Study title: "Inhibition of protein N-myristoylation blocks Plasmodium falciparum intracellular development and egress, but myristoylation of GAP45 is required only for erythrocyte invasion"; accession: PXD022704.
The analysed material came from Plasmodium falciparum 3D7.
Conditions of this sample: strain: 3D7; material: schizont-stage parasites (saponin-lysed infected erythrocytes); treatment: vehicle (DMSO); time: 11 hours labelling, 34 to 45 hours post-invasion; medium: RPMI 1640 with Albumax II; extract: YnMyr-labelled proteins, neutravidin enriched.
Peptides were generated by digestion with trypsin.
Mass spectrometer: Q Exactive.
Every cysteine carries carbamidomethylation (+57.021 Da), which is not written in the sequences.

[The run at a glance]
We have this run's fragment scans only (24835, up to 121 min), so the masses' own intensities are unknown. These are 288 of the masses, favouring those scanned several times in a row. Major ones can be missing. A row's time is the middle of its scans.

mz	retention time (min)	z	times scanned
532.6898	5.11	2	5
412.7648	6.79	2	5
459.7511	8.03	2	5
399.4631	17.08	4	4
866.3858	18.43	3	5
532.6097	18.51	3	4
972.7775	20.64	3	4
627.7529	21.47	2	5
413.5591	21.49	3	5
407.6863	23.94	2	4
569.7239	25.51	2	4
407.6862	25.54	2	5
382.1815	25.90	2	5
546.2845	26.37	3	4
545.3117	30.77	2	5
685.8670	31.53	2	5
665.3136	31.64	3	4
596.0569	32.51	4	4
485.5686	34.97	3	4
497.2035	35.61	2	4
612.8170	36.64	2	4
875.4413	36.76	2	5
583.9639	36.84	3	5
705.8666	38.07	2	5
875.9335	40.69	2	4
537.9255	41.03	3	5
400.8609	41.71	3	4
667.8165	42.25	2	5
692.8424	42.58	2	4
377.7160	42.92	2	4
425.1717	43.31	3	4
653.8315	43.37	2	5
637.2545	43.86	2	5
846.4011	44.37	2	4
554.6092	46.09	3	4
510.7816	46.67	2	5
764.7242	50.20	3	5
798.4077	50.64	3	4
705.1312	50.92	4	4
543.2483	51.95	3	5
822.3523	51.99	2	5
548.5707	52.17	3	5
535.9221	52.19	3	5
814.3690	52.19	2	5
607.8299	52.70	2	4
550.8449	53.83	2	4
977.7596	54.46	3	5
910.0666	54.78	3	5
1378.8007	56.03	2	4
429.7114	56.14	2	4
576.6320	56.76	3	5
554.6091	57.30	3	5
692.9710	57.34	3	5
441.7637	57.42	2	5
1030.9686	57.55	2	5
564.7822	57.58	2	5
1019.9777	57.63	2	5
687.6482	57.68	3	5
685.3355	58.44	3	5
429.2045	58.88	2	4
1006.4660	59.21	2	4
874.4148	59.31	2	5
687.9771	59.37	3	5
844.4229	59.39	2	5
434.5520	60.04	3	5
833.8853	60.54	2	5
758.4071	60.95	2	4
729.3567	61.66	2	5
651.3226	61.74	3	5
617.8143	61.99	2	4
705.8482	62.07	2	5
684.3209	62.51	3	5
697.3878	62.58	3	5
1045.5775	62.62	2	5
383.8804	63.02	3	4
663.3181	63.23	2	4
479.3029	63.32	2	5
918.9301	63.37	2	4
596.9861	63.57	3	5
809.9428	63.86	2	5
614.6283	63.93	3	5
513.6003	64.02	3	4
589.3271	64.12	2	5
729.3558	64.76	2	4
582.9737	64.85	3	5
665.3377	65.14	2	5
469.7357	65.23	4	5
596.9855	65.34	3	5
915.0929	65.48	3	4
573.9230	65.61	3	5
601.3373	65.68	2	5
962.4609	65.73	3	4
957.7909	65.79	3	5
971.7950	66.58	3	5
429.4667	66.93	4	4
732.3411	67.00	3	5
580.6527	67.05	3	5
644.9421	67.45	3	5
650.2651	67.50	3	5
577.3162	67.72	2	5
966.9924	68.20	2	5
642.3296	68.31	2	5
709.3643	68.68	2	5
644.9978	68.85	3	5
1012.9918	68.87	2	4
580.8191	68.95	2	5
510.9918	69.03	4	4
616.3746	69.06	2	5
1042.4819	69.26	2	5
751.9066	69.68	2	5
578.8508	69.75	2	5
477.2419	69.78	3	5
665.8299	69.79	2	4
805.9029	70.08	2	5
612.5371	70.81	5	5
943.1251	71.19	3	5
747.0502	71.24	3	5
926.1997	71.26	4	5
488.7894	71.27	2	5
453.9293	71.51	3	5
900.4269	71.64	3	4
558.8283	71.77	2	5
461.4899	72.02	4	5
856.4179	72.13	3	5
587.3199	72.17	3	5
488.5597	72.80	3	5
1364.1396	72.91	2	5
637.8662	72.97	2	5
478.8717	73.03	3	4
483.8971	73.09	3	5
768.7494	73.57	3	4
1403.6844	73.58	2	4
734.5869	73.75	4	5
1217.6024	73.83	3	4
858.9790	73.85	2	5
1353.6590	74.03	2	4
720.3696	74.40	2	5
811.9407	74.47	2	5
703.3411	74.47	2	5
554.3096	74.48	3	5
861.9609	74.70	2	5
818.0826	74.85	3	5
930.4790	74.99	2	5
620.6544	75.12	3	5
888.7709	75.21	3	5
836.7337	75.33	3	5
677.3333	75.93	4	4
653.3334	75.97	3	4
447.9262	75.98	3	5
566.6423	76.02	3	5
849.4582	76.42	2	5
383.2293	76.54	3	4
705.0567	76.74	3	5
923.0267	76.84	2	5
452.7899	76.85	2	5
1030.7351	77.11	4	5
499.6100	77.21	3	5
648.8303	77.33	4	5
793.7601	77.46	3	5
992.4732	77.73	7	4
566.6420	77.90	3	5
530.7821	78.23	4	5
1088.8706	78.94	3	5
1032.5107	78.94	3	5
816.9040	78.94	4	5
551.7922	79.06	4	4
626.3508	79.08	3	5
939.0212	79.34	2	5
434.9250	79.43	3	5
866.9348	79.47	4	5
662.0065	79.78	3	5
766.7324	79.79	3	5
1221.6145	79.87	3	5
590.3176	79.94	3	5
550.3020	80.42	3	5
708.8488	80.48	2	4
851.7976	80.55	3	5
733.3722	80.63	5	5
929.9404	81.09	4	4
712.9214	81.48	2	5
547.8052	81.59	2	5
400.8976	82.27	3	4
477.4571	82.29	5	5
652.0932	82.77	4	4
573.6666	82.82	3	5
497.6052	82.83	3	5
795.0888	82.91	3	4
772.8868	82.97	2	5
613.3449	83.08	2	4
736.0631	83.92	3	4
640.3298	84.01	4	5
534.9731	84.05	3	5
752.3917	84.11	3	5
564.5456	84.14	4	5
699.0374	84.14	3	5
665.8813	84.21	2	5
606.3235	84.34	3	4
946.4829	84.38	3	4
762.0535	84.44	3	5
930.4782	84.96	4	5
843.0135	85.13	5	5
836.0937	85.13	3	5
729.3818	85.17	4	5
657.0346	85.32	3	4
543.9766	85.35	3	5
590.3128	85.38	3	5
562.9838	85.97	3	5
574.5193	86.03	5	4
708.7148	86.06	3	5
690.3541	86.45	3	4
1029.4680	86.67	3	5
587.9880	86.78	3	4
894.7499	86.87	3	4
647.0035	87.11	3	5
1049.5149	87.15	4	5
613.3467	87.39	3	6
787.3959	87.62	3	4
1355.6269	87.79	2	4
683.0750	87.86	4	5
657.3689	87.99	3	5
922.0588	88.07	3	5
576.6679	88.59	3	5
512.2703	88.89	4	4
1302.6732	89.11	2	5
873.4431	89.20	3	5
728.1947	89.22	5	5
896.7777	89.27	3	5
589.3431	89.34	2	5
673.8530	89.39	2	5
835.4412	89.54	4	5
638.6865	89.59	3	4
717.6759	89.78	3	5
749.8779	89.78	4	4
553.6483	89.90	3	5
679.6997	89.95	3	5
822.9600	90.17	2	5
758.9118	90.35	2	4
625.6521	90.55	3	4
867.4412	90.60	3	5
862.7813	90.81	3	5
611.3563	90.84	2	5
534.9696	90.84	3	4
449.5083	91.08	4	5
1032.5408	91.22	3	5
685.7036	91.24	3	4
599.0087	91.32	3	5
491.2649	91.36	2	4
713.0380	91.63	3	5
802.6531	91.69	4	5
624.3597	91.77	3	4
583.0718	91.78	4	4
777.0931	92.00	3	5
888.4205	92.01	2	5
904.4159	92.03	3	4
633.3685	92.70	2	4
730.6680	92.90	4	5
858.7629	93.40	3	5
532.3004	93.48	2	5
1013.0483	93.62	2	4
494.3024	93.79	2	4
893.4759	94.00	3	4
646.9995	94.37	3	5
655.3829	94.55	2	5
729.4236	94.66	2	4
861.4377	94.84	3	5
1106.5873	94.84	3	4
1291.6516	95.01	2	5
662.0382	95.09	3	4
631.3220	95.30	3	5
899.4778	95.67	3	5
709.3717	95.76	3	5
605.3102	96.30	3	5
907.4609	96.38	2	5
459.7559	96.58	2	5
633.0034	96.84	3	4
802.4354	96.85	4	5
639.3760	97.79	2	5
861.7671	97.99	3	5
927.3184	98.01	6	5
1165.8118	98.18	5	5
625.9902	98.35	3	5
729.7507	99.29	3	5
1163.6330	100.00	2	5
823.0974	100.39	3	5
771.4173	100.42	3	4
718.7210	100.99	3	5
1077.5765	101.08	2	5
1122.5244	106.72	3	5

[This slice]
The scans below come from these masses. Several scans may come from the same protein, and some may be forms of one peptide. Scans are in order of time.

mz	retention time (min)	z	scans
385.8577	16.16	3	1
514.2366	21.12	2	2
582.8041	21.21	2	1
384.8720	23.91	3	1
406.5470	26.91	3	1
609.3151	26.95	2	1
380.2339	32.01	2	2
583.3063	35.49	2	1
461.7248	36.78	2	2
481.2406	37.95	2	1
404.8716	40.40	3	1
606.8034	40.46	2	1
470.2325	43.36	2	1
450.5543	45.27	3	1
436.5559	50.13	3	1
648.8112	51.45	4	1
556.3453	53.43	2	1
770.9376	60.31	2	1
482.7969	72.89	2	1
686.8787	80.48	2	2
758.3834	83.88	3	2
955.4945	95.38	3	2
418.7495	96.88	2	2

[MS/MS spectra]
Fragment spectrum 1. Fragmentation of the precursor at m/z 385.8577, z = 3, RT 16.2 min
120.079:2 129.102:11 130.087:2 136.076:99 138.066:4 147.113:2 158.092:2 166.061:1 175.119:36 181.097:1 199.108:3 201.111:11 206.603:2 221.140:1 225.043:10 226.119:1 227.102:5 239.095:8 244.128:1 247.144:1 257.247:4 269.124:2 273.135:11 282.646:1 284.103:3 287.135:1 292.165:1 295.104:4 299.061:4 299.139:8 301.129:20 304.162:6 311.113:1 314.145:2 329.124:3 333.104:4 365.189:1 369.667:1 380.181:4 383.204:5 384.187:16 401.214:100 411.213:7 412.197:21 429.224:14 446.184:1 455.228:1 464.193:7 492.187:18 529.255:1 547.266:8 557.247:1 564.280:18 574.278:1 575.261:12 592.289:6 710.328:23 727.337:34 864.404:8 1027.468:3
Peak annotations:
136.076,imm. Y
158.092,y1-NH3
175.119,y1
199.108,PE-CO internal
201.111,y3^2
206.603,b3-NH3^2
227.102,PE internal
273.135,YH-CO internal
282.646,y4^2
287.135,y2-NH3
292.165,b2
301.129,YH internal
304.162,y2
369.667,b5-NH3^2
380.181,p-NH3^3
383.204,y3-H2O
384.187,y3-NH3
401.214,y3
411.213,b3-H2O
412.197,b3-NH3
429.224,b3
464.193,YHY internal
564.280,y4
574.278,b4-H2O
575.261,b4-NH3
592.289,b4
727.337,y5
864.404,y6
1027.468,y7
Peptide call: KYHYYPER (very strong, 99%)
Protein: 3-oxo-5-alpha-steroid 4-dehydrogenase, putative (PF3D7_1135900, Q8II05)

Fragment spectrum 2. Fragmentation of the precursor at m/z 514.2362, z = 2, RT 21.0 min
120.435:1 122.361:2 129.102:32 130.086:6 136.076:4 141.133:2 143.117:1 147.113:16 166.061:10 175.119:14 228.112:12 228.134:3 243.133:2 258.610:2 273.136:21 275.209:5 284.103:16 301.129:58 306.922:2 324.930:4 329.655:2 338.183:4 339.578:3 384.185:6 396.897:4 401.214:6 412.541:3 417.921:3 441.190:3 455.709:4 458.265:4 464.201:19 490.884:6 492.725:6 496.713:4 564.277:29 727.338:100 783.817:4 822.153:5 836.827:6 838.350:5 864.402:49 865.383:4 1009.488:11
Compared with scan 1, this peptide measures about 128.09 Da lighter. Shared peaks include that scan's y1, y3, y4, y5 and y6. Moved by the same mass: that scan's b3 to 301.129 (b2 here).
Peak annotations:
136.076,imm. Y
175.119,y1
273.136,a2
301.129,b2
384.185,y3-NH3
401.214,y3
564.277,y4
727.338,y5
864.402,y6
Peptide call: YHYYPER (very strong, 99%)
Protein: 3-oxo-5-alpha-steroid 4-dehydrogenase, putative (PF3D7_1135900, Q8II05)

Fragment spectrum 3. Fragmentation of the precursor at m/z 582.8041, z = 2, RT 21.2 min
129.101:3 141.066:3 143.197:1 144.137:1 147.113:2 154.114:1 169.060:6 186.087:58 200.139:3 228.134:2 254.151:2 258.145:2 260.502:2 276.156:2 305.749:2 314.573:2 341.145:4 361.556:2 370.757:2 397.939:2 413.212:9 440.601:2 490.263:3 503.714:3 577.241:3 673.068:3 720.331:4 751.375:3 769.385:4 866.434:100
Peak annotations:
129.101,y1-H2O
147.113,y1
169.060,b2-NH3
186.087,b2
200.139,NL-CO internal
228.134,NL internal
258.145,y2-H2O
276.156,y2
341.145,PEN internal
413.212,y3
490.263,y8^2
720.331,PENIHE internal
751.375,y6-H2O
769.385,y6
866.434,y7
Peptide call: ANLPENIHEK (very strong, 99%)
Protein: Sortilin (PF3D7_1451800, Q8IKV8)

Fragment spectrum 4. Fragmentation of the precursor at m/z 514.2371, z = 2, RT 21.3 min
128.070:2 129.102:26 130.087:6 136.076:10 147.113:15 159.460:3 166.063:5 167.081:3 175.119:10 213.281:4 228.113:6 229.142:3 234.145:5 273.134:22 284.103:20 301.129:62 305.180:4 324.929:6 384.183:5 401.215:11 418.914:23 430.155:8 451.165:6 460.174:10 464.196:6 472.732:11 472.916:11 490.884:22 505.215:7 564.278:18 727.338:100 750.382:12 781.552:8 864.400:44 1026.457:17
Same precursor as scan 2 and at about the same time. Recurring here: that scan's b2, y1, y3, y4, y5 and y6.
Peak annotations:
136.076,imm. Y
175.119,y1
273.134,a2
301.129,b2
384.183,y3-NH3
401.215,y3
464.196,b3
564.278,y4
727.338,y5
864.400,y6
Peptide call: YHYYPER (very strong, 99%)
Protein: 3-oxo-5-alpha-steroid 4-dehydrogenase, putative (PF3D7_1135900, Q8II05)

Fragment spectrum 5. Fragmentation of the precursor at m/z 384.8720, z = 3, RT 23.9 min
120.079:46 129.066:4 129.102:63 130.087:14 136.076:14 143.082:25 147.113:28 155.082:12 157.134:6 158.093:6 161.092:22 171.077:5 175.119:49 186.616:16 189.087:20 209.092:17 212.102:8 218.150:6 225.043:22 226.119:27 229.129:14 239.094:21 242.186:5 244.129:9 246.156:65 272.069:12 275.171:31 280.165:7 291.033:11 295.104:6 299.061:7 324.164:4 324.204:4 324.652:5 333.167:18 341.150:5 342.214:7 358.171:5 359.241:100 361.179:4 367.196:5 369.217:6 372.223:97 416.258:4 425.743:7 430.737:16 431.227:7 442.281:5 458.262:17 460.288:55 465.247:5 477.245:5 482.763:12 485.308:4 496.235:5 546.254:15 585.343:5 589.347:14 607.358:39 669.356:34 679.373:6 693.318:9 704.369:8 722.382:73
Peak annotations:
120.079,imm. F
158.093,y1-NH3
161.092,a2
171.077,b2-H2O
175.119,y1
189.087,b2
229.129,y2-NH3
244.129,KD internal
246.156,y2
342.214,y3-NH3
358.171,NKD internal
359.241,y3
425.743,y7^2
431.227,b4
442.281,y4-H2O
460.288,y4
482.763,y8^2
546.254,b5
589.347,y5-H2O
607.358,y5
693.318,b6
704.369,y6-H2O
722.382,y6
Peptide call: STNKDFTLAR (very strong, 99%)
Protein: Sortilin (PF3D7_1451800, Q8IKV8)
Likely co-fragmented peptide: LKTDPNLPGAK [z=3] - y1 147.113, y2 218.150, b2 242.186, y3 275.171, y4 372.223, b4 458.262, y5 485.308, b6 669.356

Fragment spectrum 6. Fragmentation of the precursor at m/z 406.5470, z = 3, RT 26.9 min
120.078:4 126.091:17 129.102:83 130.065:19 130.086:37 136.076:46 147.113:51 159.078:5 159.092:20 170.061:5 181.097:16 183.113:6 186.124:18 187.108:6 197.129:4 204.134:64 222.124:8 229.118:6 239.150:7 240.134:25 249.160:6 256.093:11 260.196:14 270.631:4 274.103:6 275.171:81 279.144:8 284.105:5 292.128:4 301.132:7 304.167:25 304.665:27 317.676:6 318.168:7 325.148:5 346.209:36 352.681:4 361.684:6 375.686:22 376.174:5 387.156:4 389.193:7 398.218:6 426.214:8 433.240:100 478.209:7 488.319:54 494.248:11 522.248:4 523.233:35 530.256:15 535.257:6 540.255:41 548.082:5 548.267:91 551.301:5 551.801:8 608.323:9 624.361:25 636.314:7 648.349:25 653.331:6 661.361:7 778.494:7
Peak annotations:
120.078,b2-H2O^2
129.102,y1-H2O
130.086,y1-NH3
147.113,y1
159.078,SA internal
159.092,imm. W
186.124,y2-H2O
187.108,y2-NH3
204.134,y2
222.124,b3^2
229.118,LD internal
239.150,b2-H2O
240.134,b2-NH3
256.093,DSA-H2O internal
270.631,b4-NH3^2
274.103,DSA internal
275.171,y3
279.144,b4^2
301.132,WN internal
346.209,y4
426.214,b3-NH3
433.240,y5
530.256,y6-H2O
540.255,b4-NH3
548.267,y6
Peptide call: QKWNLDSAAGK (very strong, 99%)
Protein: 3-oxo-5-alpha-steroid 4-dehydrogenase, putative (PF3D7_1135900, Q8II05)

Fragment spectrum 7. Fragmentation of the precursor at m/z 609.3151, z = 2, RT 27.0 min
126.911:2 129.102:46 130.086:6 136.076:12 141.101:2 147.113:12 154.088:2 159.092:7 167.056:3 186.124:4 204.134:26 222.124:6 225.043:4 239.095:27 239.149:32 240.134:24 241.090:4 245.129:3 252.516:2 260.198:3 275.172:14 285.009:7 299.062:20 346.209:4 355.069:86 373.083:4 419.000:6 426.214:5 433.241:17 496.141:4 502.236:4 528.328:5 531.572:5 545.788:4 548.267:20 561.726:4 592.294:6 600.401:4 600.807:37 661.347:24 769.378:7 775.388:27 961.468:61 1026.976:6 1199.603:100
The same neutral mass as scan 6, at another charge and at about the same time. The peaks in common include that scan's y1, y2, y3, y4, y5 and y6.
Peak annotations:
129.102,y1-H2O
130.086,y1-NH3
147.113,y1
159.092,imm. W
186.124,y2-H2O
204.134,y2
239.149,b2-H2O
240.134,b2-NH3
275.172,y3
346.209,y4
426.214,b3-NH3
433.241,y5
548.267,y6
600.807,p-NH3^2
661.347,y7
775.388,y8
961.468,y9
Peptide call: QKWNLDSAAGK (very strong, 99%)
Protein: 3-oxo-5-alpha-steroid 4-dehydrogenase, putative (PF3D7_1135900, Q8II05)

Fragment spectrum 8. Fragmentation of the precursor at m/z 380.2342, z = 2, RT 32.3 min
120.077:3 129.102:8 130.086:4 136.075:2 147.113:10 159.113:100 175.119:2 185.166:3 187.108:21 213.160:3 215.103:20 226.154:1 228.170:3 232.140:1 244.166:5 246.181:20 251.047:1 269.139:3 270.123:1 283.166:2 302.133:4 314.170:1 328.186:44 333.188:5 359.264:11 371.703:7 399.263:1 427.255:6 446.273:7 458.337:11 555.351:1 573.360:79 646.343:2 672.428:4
Peak annotations:
129.102,y1-H2O
130.086,y1-NH3
147.113,y1
159.113,a2
185.166,VL-CO internal
187.108,b2
213.160,VL internal
215.103,VD internal
228.170,y2-H2O
246.181,y2
302.133,b3
314.170,VDV internal
328.186,DVL internal
359.264,y3
427.255,VDVL internal
458.337,y4
555.351,y5-H2O
573.360,y5
672.428,y6
Peptide call: SVDVLVK (very strong, 99%)
Protein: Sortilin (PF3D7_1451800, Q8IKV8)

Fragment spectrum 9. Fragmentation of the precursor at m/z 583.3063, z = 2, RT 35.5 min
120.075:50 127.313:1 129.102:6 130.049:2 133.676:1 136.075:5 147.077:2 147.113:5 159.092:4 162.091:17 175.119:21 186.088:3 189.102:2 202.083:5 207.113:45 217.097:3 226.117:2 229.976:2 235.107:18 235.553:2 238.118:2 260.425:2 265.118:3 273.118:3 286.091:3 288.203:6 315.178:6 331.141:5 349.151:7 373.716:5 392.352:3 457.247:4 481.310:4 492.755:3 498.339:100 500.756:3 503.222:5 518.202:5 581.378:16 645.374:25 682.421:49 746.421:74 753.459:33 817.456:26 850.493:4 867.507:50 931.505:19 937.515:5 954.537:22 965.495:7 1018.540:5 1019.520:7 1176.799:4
Peak annotations:
175.119,y1
186.088,NA internal
202.083,SN internal
207.113,a2
217.097,b2-H2O
235.107,b2
273.118,SNA internal
288.203,y2
331.141,b3-H2O
349.151,b3
373.716,y6^2
457.247,y8-H2O^2
481.310,y4-NH3
498.339,y4
503.222,b5-H2O
581.378,y5-CH4SO
645.374,y5
682.421,y6-CH4SO
746.421,y6
753.459,y7-CH4SO
817.456,y7
867.507,y8-CH4SO
931.505,y8
954.537,y9-CH4SO
1018.540,y9
Peptide call: FSNATM[Oxidation]PIIR (very strong, 99%)
Protein: 3-oxo-5-alpha-steroid 4-dehydrogenase, putative (PF3D7_1135900, Q8II05)

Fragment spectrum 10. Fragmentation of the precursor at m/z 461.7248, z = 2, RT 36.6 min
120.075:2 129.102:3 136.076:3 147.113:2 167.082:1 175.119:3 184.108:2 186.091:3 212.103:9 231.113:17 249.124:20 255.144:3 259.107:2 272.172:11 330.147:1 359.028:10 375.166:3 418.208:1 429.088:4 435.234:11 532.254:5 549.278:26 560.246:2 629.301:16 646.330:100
Peak annotations:
136.076,imm. Y
175.119,y1
184.108,PN-CO internal
212.103,PN internal
249.124,a2
255.144,y2-NH3
259.107,b2-H2O
272.172,y2
375.166,PNY internal
418.208,y3-NH3
435.234,y3
532.254,y4-NH3
549.278,y4
629.301,y5-NH3
646.330,y5
Peptide call: EFPNYPR (very strong, 99%)
Protein: 3-oxo-5-alpha-steroid 4-dehydrogenase, putative (PF3D7_1135900, Q8II05)

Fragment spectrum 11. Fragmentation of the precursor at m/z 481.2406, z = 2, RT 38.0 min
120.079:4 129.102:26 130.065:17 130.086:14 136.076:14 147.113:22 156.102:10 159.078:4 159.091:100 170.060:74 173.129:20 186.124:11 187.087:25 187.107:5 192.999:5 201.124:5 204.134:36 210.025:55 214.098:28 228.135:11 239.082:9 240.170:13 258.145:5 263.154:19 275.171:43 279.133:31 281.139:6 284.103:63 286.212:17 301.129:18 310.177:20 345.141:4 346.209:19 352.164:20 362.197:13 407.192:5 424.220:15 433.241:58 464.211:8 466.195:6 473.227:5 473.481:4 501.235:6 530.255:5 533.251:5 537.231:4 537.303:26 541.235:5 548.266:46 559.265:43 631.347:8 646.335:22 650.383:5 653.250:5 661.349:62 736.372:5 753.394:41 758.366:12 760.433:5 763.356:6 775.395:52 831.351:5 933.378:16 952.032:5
Relative to scan 7, the neutral mass is about 256.15 Da lighter. Shared peaks include scan 7's y1, y2, y3, y4, y5, y6, y7 and y8.
Peak annotations:
129.102,y1-H2O
130.086,y1-NH3
147.113,y1
159.078,SA internal
159.091,imm. W
186.124,y2-H2O
187.107,y2-NH3
204.134,y2
228.135,NL internal
258.145,y3-NH3
275.171,y3
284.103,b2-NH3
301.129,b2
345.141,DSAA internal
346.209,y4
433.241,y5
530.255,y6-H2O
548.266,y6
661.349,y7
758.366,y8-NH3
775.395,y8
Peptide call: WNLDSAAGK (very strong, 99%)
Protein: 3-oxo-5-alpha-steroid 4-dehydrogenase, putative (PF3D7_1135900, Q8II05)

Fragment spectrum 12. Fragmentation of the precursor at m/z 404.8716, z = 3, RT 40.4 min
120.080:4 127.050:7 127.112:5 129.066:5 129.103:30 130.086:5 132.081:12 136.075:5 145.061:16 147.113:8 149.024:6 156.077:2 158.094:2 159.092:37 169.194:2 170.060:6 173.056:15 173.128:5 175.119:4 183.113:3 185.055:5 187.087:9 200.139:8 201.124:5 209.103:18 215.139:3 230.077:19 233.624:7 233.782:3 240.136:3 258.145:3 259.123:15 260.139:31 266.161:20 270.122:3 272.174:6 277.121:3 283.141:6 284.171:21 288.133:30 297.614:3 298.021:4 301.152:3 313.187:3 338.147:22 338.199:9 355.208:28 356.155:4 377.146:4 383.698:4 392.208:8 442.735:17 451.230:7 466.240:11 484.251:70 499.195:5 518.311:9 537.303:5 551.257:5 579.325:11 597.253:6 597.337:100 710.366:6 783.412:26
Peak annotations:
129.103,y1-H2O
130.086,y1-NH3
145.061,a2
147.113,y1
159.092,imm. W
173.056,b2
173.128,VT-CO internal
183.113,VT-H2O internal
201.124,VT internal
209.103,AH internal
230.077,b3
233.624,y4-H2O^2
240.136,GVT-H2O internal
258.145,GVT internal
260.139,TW-CO internal
266.161,y2-H2O
270.122,TW-H2O internal
284.171,y2
288.133,TW internal
338.147,EAH internal
355.208,y3
383.698,y6-NH3^2
392.208,y6^2
442.735,y7^2
451.230,IEAH internal
466.240,y4-H2O
484.251,y4
579.325,y5-H2O
597.337,y5
783.412,y6
Peptide call: DGGVTWIEAHK (very strong, 99%)
Protein: Sortilin (PF3D7_1451800, Q8IKV8)

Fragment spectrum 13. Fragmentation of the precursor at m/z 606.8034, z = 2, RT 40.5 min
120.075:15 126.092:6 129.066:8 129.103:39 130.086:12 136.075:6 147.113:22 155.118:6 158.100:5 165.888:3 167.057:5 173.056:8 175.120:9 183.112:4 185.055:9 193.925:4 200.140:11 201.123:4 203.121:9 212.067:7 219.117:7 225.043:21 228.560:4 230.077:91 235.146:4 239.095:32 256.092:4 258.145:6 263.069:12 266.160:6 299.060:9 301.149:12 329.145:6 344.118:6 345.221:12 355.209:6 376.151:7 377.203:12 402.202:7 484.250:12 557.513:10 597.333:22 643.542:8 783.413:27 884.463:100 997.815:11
The same neutral mass as scan 12, at another charge and at about the same time. Shared peaks include that scan's b2, b3, y1, y3, y4, y5 and y6.
Peak annotations:
129.103,y1-H2O
130.086,y1-NH3
147.113,y1
173.056,b2
183.112,VT-H2O internal
201.123,VT internal
212.067,b3-H2O
230.077,b3
258.145,GVT internal
266.160,y2-H2O
301.149,a4
329.145,b4
355.209,y3
484.250,y4
597.333,y5
783.413,y6
884.463,y7
Peptide call: DGGVTWIEAHK (very strong, 99%)
Protein: Sortilin (PF3D7_1451800, Q8IKV8)

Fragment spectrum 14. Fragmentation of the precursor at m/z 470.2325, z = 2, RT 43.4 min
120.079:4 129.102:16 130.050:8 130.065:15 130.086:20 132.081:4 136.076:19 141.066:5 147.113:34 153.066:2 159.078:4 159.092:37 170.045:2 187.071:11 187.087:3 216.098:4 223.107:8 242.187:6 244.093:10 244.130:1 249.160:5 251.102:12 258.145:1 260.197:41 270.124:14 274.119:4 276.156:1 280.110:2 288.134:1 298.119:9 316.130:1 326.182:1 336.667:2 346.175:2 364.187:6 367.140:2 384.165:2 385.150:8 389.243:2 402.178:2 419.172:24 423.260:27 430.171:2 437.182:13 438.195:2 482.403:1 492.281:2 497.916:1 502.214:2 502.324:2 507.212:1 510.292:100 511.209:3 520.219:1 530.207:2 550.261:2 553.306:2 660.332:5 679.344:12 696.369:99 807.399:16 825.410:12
Peak annotations:
129.102,y1-H2O
130.086,y1-NH3
136.076,imm. Y
147.113,y1
159.078,GE-CO internal
159.092,imm. W
187.071,GE internal
216.098,a3
223.107,SY-CO internal
242.187,y2-H2O
244.093,b3
251.102,SY internal
260.197,y2
274.119,WS internal
288.134,EW-CO internal
298.119,EW-H2O internal
316.130,EW internal
346.175,SYL-H2O internal
364.187,SYL internal
402.178,a4
419.172,WSY-H2O internal
423.260,y3
430.171,b4
437.182,WSY internal
492.281,y4-H2O
510.292,y4
679.344,y5-NH3
696.369,y5
807.399,y6-H2O
825.410,y6
Peptide call: GGEWSYLK (very strong, 98%)
Protein: Sortilin (PF3D7_1451800, Q8IKV8)

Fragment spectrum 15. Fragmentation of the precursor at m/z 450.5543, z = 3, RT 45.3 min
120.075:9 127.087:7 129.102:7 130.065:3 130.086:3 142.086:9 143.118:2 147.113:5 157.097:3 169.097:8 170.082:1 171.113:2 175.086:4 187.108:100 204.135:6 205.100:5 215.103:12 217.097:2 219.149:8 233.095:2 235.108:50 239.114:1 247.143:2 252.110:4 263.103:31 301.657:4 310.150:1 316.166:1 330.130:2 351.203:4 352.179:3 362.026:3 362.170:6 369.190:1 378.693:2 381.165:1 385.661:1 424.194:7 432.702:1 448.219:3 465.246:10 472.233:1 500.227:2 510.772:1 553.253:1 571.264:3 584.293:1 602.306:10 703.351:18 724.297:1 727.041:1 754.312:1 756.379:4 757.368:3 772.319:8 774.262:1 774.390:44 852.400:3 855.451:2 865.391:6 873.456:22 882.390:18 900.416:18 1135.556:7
Peak annotations:
129.102,y1-H2O
130.086,y1-NH3
143.118,VA-CO internal
147.113,y1
171.113,VA internal
187.108,a2
204.135,y2
215.103,b2
219.149,FV-CO internal
235.108,DF-CO internal
239.114,TH internal
247.143,FV internal
252.110,HN internal
263.103,DF internal
301.657,y5^2
310.150,ATH internal
330.130,b3
351.203,y3
352.179,y6^2
362.170,VDF internal
378.693,y7-H2O^2
424.194,ATHN internal
448.219,y4-NH3
465.246,y4
500.227,b9^2
510.772,y9^2
602.306,y5
703.351,y6
756.379,y7-H2O
757.368,y7-NH3
774.390,y7
855.451,y8-H2O
873.456,y8
1135.556,y10
Peptide call: DVDFVATHNFGK (very strong, 99%)
Protein: Sortilin (PF3D7_1451800, Q8IKV8)

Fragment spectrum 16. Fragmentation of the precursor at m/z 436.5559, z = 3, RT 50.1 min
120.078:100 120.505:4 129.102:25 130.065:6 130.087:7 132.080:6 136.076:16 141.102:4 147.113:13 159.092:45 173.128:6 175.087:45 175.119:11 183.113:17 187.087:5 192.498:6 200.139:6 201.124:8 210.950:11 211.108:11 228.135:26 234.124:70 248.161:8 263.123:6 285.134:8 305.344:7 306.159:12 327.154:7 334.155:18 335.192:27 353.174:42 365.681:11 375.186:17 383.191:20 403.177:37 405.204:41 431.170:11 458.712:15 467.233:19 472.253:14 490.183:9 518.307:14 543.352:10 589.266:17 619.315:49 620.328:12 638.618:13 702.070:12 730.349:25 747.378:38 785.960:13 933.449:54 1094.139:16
Peak annotations:
120.078,imm. F
129.102,y1-H2O
130.087,y1-NH3
147.113,y1
159.092,y3-H2O^2
200.139,a2
211.108,b2-NH3
228.135,b2
248.161,y2
285.134,FH internal
306.159,FW-CO internal
334.155,FW internal
335.192,y3
365.681,y6-NH3^2
458.712,y7-NH3^2
467.233,y7^2
472.253,y4
589.266,y9-NH3^2
619.315,y5
730.349,y6-NH3
747.378,y6
933.449,y7
Peptide call: INFWQFHSTK (very strong, 99%)
Protein: Sortilin (PF3D7_1451800, Q8IKV8)

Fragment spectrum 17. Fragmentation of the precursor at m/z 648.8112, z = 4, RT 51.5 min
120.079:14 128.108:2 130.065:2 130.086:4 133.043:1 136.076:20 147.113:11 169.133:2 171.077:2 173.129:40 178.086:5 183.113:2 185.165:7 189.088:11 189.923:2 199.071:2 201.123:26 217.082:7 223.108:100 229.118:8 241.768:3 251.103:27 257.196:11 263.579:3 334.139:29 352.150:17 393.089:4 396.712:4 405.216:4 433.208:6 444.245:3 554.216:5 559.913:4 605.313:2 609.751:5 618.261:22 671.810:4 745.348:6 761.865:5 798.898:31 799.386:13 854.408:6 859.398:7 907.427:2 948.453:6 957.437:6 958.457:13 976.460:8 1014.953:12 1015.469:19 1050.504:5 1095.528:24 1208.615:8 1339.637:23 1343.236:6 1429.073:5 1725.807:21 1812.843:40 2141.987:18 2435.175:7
Peak annotations:
130.086,y1-NH3
136.076,imm. Y
147.113,y1
171.077,TS-H2O internal
173.129,TV-CO internal
183.113,TV-H2O internal
189.088,TS internal
199.071,DT-H2O internal
201.123,TV internal
217.082,DT internal
223.108,a2
229.118,LD internal
251.103,b2
334.139,b3-H2O
352.150,b3
433.208,b4-H2O
745.348,y7
761.865,y14-NH3^2
798.898,y15^2
854.408,y16-H2O^2
859.398,y8
948.453,y18-H2O^2
957.437,y18^2
958.457,y9
1014.953,y19^2
1095.528,y10
1208.615,y11
1339.637,y12
1725.807,y16
1812.843,y17
2141.987,y20
Peptide call: SYTVLDTSEGSIMLHVNHGTSSEK (very strong, 99%)
Protein: Sortilin (PF3D7_1451800, Q8IKV8)

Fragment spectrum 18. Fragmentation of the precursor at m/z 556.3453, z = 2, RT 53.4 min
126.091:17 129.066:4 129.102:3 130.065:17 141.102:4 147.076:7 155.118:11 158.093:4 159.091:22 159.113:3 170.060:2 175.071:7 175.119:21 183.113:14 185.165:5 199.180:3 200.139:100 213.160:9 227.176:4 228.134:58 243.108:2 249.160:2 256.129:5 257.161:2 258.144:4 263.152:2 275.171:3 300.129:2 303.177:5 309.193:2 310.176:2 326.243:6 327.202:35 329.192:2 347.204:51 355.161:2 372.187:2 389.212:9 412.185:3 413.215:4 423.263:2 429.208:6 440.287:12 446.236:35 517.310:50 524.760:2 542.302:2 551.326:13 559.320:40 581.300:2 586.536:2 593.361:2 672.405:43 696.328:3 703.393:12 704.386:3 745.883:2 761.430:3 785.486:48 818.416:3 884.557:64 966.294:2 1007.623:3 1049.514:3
Peak annotations:
129.102,y1-H2O
185.165,IV-CO internal
199.180,LI-CO internal
200.139,a2
213.160,IV internal
227.176,LI internal
228.134,b2
243.108,NQ internal
257.161,y2-H2O
258.144,y2-NH3
275.171,y2
300.129,GNQ internal
309.193,b3-H2O
310.176,b3-NH3
326.243,IVL internal
327.202,b3
372.187,y3-NH3
389.212,y3
413.215,IGNQ internal
423.263,b4-NH3
429.208,y4-NH3
440.287,b4
446.236,y4
559.320,y5
672.405,y6
785.486,y7
884.557,y8
Peptide call: NIVLIIGNQK (very strong, 99%)
Protein: Sortilin (PF3D7_1451800, Q8IKV8)

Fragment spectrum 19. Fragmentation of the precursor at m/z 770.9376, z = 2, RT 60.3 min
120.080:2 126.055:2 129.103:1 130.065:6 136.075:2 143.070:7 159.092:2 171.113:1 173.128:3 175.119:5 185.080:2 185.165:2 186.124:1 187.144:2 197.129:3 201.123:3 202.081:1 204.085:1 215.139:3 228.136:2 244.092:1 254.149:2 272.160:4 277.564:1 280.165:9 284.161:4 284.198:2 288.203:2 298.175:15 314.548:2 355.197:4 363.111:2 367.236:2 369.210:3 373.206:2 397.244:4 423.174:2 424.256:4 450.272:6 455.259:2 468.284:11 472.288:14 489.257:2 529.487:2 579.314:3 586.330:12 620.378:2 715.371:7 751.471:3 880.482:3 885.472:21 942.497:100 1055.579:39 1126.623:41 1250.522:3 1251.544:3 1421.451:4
Peak annotations:
171.113,VA internal
173.128,TV-CO internal
175.119,y1
187.144,a2
197.129,b2-H2O
201.123,TV internal
215.139,b2
228.136,GLG internal
244.092,EN internal
254.149,TVA-H2O internal
272.160,TVA internal
284.198,VAL internal
288.203,y2
298.175,b3-H2O
373.206,TTVA internal
397.244,b4-H2O
455.259,y4-NH3
468.284,b5-H2O
472.288,y4
586.330,y5
715.371,y6
751.471,b8-H2O
885.472,y8
942.497,y9
1055.579,y10
1126.623,y11
Peptide call: LTTVALGLGENPSLR (very strong, 99%)
Protein: Transmembrane emp24 domain-containing protein, putative (PF3D7_0422100, Q8IFP5)

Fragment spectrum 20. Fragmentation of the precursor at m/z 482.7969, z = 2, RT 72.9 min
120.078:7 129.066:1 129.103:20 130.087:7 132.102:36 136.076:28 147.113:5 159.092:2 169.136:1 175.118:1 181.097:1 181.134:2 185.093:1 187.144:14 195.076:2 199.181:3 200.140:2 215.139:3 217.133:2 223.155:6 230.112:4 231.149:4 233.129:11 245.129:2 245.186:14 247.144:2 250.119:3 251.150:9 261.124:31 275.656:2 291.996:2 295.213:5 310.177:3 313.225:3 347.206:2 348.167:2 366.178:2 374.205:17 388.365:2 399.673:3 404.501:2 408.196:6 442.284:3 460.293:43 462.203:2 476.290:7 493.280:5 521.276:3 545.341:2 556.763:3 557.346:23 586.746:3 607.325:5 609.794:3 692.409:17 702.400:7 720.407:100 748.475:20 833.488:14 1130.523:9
Peak annotations:
120.078,imm. F
132.102,y1
136.076,imm. Y
200.140,b2
217.133,FP-CO internal
233.129,PY-CO internal
245.129,FP internal
245.186,y2
261.124,PY internal
295.213,b3-H2O
313.225,b3
374.205,PYI internal
442.284,b4-H2O
460.293,b4
521.276,IFPY internal
557.346,b5
692.409,a6
702.400,b6-H2O
720.407,b6
833.488,b7
Peptide call: KAIFPYIL (very strong, 99%)
Protein: 3-oxo-5-alpha-steroid 4-dehydrogenase, putative (PF3D7_1135900, Q8II05)

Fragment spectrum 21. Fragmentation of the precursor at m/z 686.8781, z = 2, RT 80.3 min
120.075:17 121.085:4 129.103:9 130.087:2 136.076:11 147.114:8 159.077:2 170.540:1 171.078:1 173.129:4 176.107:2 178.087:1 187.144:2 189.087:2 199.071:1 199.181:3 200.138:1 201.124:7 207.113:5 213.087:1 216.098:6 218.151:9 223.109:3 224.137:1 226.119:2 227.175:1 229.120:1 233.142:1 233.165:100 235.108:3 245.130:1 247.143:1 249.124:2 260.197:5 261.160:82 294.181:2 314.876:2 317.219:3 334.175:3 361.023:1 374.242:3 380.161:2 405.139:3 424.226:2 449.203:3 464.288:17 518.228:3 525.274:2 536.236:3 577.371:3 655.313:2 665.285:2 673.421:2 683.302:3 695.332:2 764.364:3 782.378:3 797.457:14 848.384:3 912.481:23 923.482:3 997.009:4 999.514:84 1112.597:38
Peak annotations:
129.103,y1-H2O
130.087,y1-NH3
136.076,imm. Y
147.114,y1
199.181,LI-CO internal
200.138,y2-H2O
201.124,y2-NH3
218.151,y2
227.175,LI internal
233.165,a2
247.143,FV internal
261.160,b2
317.219,y3
334.175,GYI internal
374.242,b3
424.226,YIF internal
449.203,N[Deamidated]GYI internal
464.288,y4
577.371,y5
797.457,y7
912.481,y8
999.514,y9
1112.597,y10
Peptide call: FLISN[Deamidated]GYIFVAK (very strong, 99%)
Protein: Sortilin (PF3D7_1451800, Q8IKV8)

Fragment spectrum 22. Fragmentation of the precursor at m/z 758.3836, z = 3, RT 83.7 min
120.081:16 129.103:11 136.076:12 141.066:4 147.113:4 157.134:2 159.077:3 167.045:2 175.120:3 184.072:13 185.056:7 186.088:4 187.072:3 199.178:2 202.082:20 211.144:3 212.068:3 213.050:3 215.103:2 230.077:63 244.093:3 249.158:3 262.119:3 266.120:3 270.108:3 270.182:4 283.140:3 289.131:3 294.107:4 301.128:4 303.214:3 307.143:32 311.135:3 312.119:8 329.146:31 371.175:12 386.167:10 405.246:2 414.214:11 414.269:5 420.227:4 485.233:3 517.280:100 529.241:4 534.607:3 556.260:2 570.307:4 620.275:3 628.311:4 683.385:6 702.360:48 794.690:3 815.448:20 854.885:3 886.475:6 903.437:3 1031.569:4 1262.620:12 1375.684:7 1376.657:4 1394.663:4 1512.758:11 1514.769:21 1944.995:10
Peak annotations:
120.081,imm. F
129.103,y1-H2O
136.076,imm. Y
147.113,y1
186.088,NA internal
202.082,a2
211.144,PL internal
212.068,b2-H2O
213.050,b2-NH3
215.103,DV internal
230.077,b2
262.119,FN internal
270.182,GVL internal
283.140,GQP internal
289.131,y2-H2O
301.128,YH internal
307.143,y2
311.135,b3-H2O
312.119,b3-NH3
329.146,b3
371.175,PLC internal
386.167,b4
414.214,LYH internal
420.227,y3
485.233,b5
517.280,y4
529.241,YHLD internal
628.311,y5-NH3
702.360,y6
815.448,y7
886.475,y8
1262.620,y11
1512.758,y13
1944.995,y17
Peptide call: NDVGVLYHLDFNALGQPLCK (very strong, 99%)
Protein: Sortilin (PF3D7_1451800, Q8IKV8)

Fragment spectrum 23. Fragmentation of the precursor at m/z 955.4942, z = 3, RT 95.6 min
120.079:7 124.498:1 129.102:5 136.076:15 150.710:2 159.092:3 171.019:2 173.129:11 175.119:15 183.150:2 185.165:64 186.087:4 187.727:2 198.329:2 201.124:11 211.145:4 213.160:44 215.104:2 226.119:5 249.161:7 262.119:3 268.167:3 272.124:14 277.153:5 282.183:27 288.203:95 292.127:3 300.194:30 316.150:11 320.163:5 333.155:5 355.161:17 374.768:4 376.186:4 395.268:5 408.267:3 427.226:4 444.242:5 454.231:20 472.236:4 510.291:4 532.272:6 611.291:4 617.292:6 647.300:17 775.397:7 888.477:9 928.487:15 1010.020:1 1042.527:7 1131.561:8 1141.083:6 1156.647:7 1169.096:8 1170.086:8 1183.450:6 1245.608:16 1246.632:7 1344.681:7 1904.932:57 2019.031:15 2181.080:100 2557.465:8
Peak annotations:
120.079,imm. F
136.076,imm. Y
173.129,LS-CO internal
175.119,y1
185.165,a2
186.087,AN internal
201.124,LS internal
213.160,b2
215.104,DV internal
249.161,YI-CO internal
262.119,NF internal
272.124,DGV internal
277.153,YI internal
282.183,b3-H2O
288.203,y2
300.194,b3
316.150,SLD internal
320.163,GVY internal
333.155,ANF internal
376.186,FLD internal
395.268,b4-H2O
510.291,b5-H2O
532.272,y4
647.300,y5
775.397,y6
888.477,y7
1131.561,y9
1169.096,y20^2
1245.608,y10
1344.681,y11
1904.932,y16
2181.080,y18
Peptide call: VLSLDGVYIANFLDVNNEIKDEDLR (very strong, 99%)
Protein: Sortilin (PF3D7_1451800, Q8IKV8)

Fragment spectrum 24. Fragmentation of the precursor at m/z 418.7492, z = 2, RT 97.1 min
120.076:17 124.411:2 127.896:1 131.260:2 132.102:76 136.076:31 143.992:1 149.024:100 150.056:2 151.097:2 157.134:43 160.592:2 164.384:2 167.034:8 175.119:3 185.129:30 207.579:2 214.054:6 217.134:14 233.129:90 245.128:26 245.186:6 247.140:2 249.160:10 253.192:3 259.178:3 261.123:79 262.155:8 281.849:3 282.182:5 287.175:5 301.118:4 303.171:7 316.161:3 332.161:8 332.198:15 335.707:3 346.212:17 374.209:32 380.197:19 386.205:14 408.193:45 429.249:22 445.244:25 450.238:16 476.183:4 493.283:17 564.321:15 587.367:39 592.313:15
Compared with scan 20, this peptide measures about 128.10 Da lighter. Recurring here: scan 20's y1 and y2. Moved by the same mass: scan 20's b3 to 185.129 (b2 here), b4 to 332.198 (b3 here), b5 to 429.249 (b4 here), b6 to 592.313 (b5 here).
Peak annotations:
132.102,y1
136.076,imm. Y
157.134,a2
185.129,b2
245.186,y2
332.198,b3
374.209,PYI internal
408.193,FPY internal
429.249,b4
564.321,a5
592.313,b5
Peptide call: AIFPYIL (moderate, 65%)
Protein: 3-oxo-5-alpha-steroid 4-dehydrogenase, putative (PF3D7_1135900, Q8II05), if the peptide is right

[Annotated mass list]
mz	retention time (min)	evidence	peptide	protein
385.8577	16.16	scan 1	KYHYYPER	3-oxo-5-alpha-steroid 4-dehydrogenase, putative (Q8II05)
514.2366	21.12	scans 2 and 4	YHYYPER	3-oxo-5-alpha-steroid 4-dehydrogenase, putative (Q8II05)
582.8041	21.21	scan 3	ANLPENIHEK	Sortilin (Q8IKV8)
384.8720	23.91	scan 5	STNKDFTLAR	Sortilin (Q8IKV8)
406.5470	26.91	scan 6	QKWNLDSAAGK	3-oxo-5-alpha-steroid 4-dehydrogenase, putative (Q8II05)
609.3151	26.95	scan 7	QKWNLDSAAGK	3-oxo-5-alpha-steroid 4-dehydrogenase, putative (Q8II05)
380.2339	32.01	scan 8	SVDVLVK	Sortilin (Q8IKV8)
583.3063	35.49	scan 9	FSNATM[Oxidation]PIIR	3-oxo-5-alpha-steroid 4-dehydrogenase, putative (Q8II05)
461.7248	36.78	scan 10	EFPNYPR	3-oxo-5-alpha-steroid 4-dehydrogenase, putative (Q8II05)
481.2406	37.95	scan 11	WNLDSAAGK	3-oxo-5-alpha-steroid 4-dehydrogenase, putative (Q8II05)
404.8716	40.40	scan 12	DGGVTWIEAHK	Sortilin (Q8IKV8)
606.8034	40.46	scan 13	DGGVTWIEAHK	Sortilin (Q8IKV8)
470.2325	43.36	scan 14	GGEWSYLK	Sortilin (Q8IKV8)
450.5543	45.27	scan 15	DVDFVATHNFGK	Sortilin (Q8IKV8)
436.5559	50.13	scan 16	INFWQFHSTK	Sortilin (Q8IKV8)
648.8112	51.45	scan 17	SYTVLDTSEGSIMLHVNHGTSSEK	Sortilin (Q8IKV8)
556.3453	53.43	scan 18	NIVLIIGNQK	Sortilin (Q8IKV8)
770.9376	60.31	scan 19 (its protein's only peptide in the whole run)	LTTVALGLGENPSLR	Transmembrane emp24 domain-containing protein, putative (Q8IFP5) (rests on one peptide)
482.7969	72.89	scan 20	KAIFPYIL	3-oxo-5-alpha-steroid 4-dehydrogenase, putative (Q8II05)
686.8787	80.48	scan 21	FLISN[Deamidated]GYIFVAK	Sortilin (Q8IKV8)
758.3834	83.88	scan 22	NDVGVLYHLDFNALGQPLCK	Sortilin (Q8IKV8)
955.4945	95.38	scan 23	VLSLDGVYIANFLDVNNEIKDEDLR	Sortilin (Q8IKV8)
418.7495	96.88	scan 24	AIFPYIL (uncertain)	3-oxo-5-alpha-steroid 4-dehydrogenase, putative (Q8II05), if the peptide is right

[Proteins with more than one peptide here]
- Scans 1, 2, 4, 6, 7, 9, 10, 11 and 20: 7 peptides of 3-oxo-5-alpha-steroid 4-dehydrogenase, putative (PF3D7_1135900, Q8II05). These scans cover residues 34-52, 142-151, 280-286 and 289-296 of its 296 residues. Scan 24 may belong here too.
- Scans 3, 5, 8, 12, 13, 14, 15, 16, 17, 18, 21, 22 and 23: 12 peptides of Sortilin (PF3D7_1451800, Q8IKV8). These scans cover residues 149-158, 179-188, 269-287, 292-303, 327-360, 396-420, 464-471, 538-548, 617-636 and 859-868 of its 895 residues.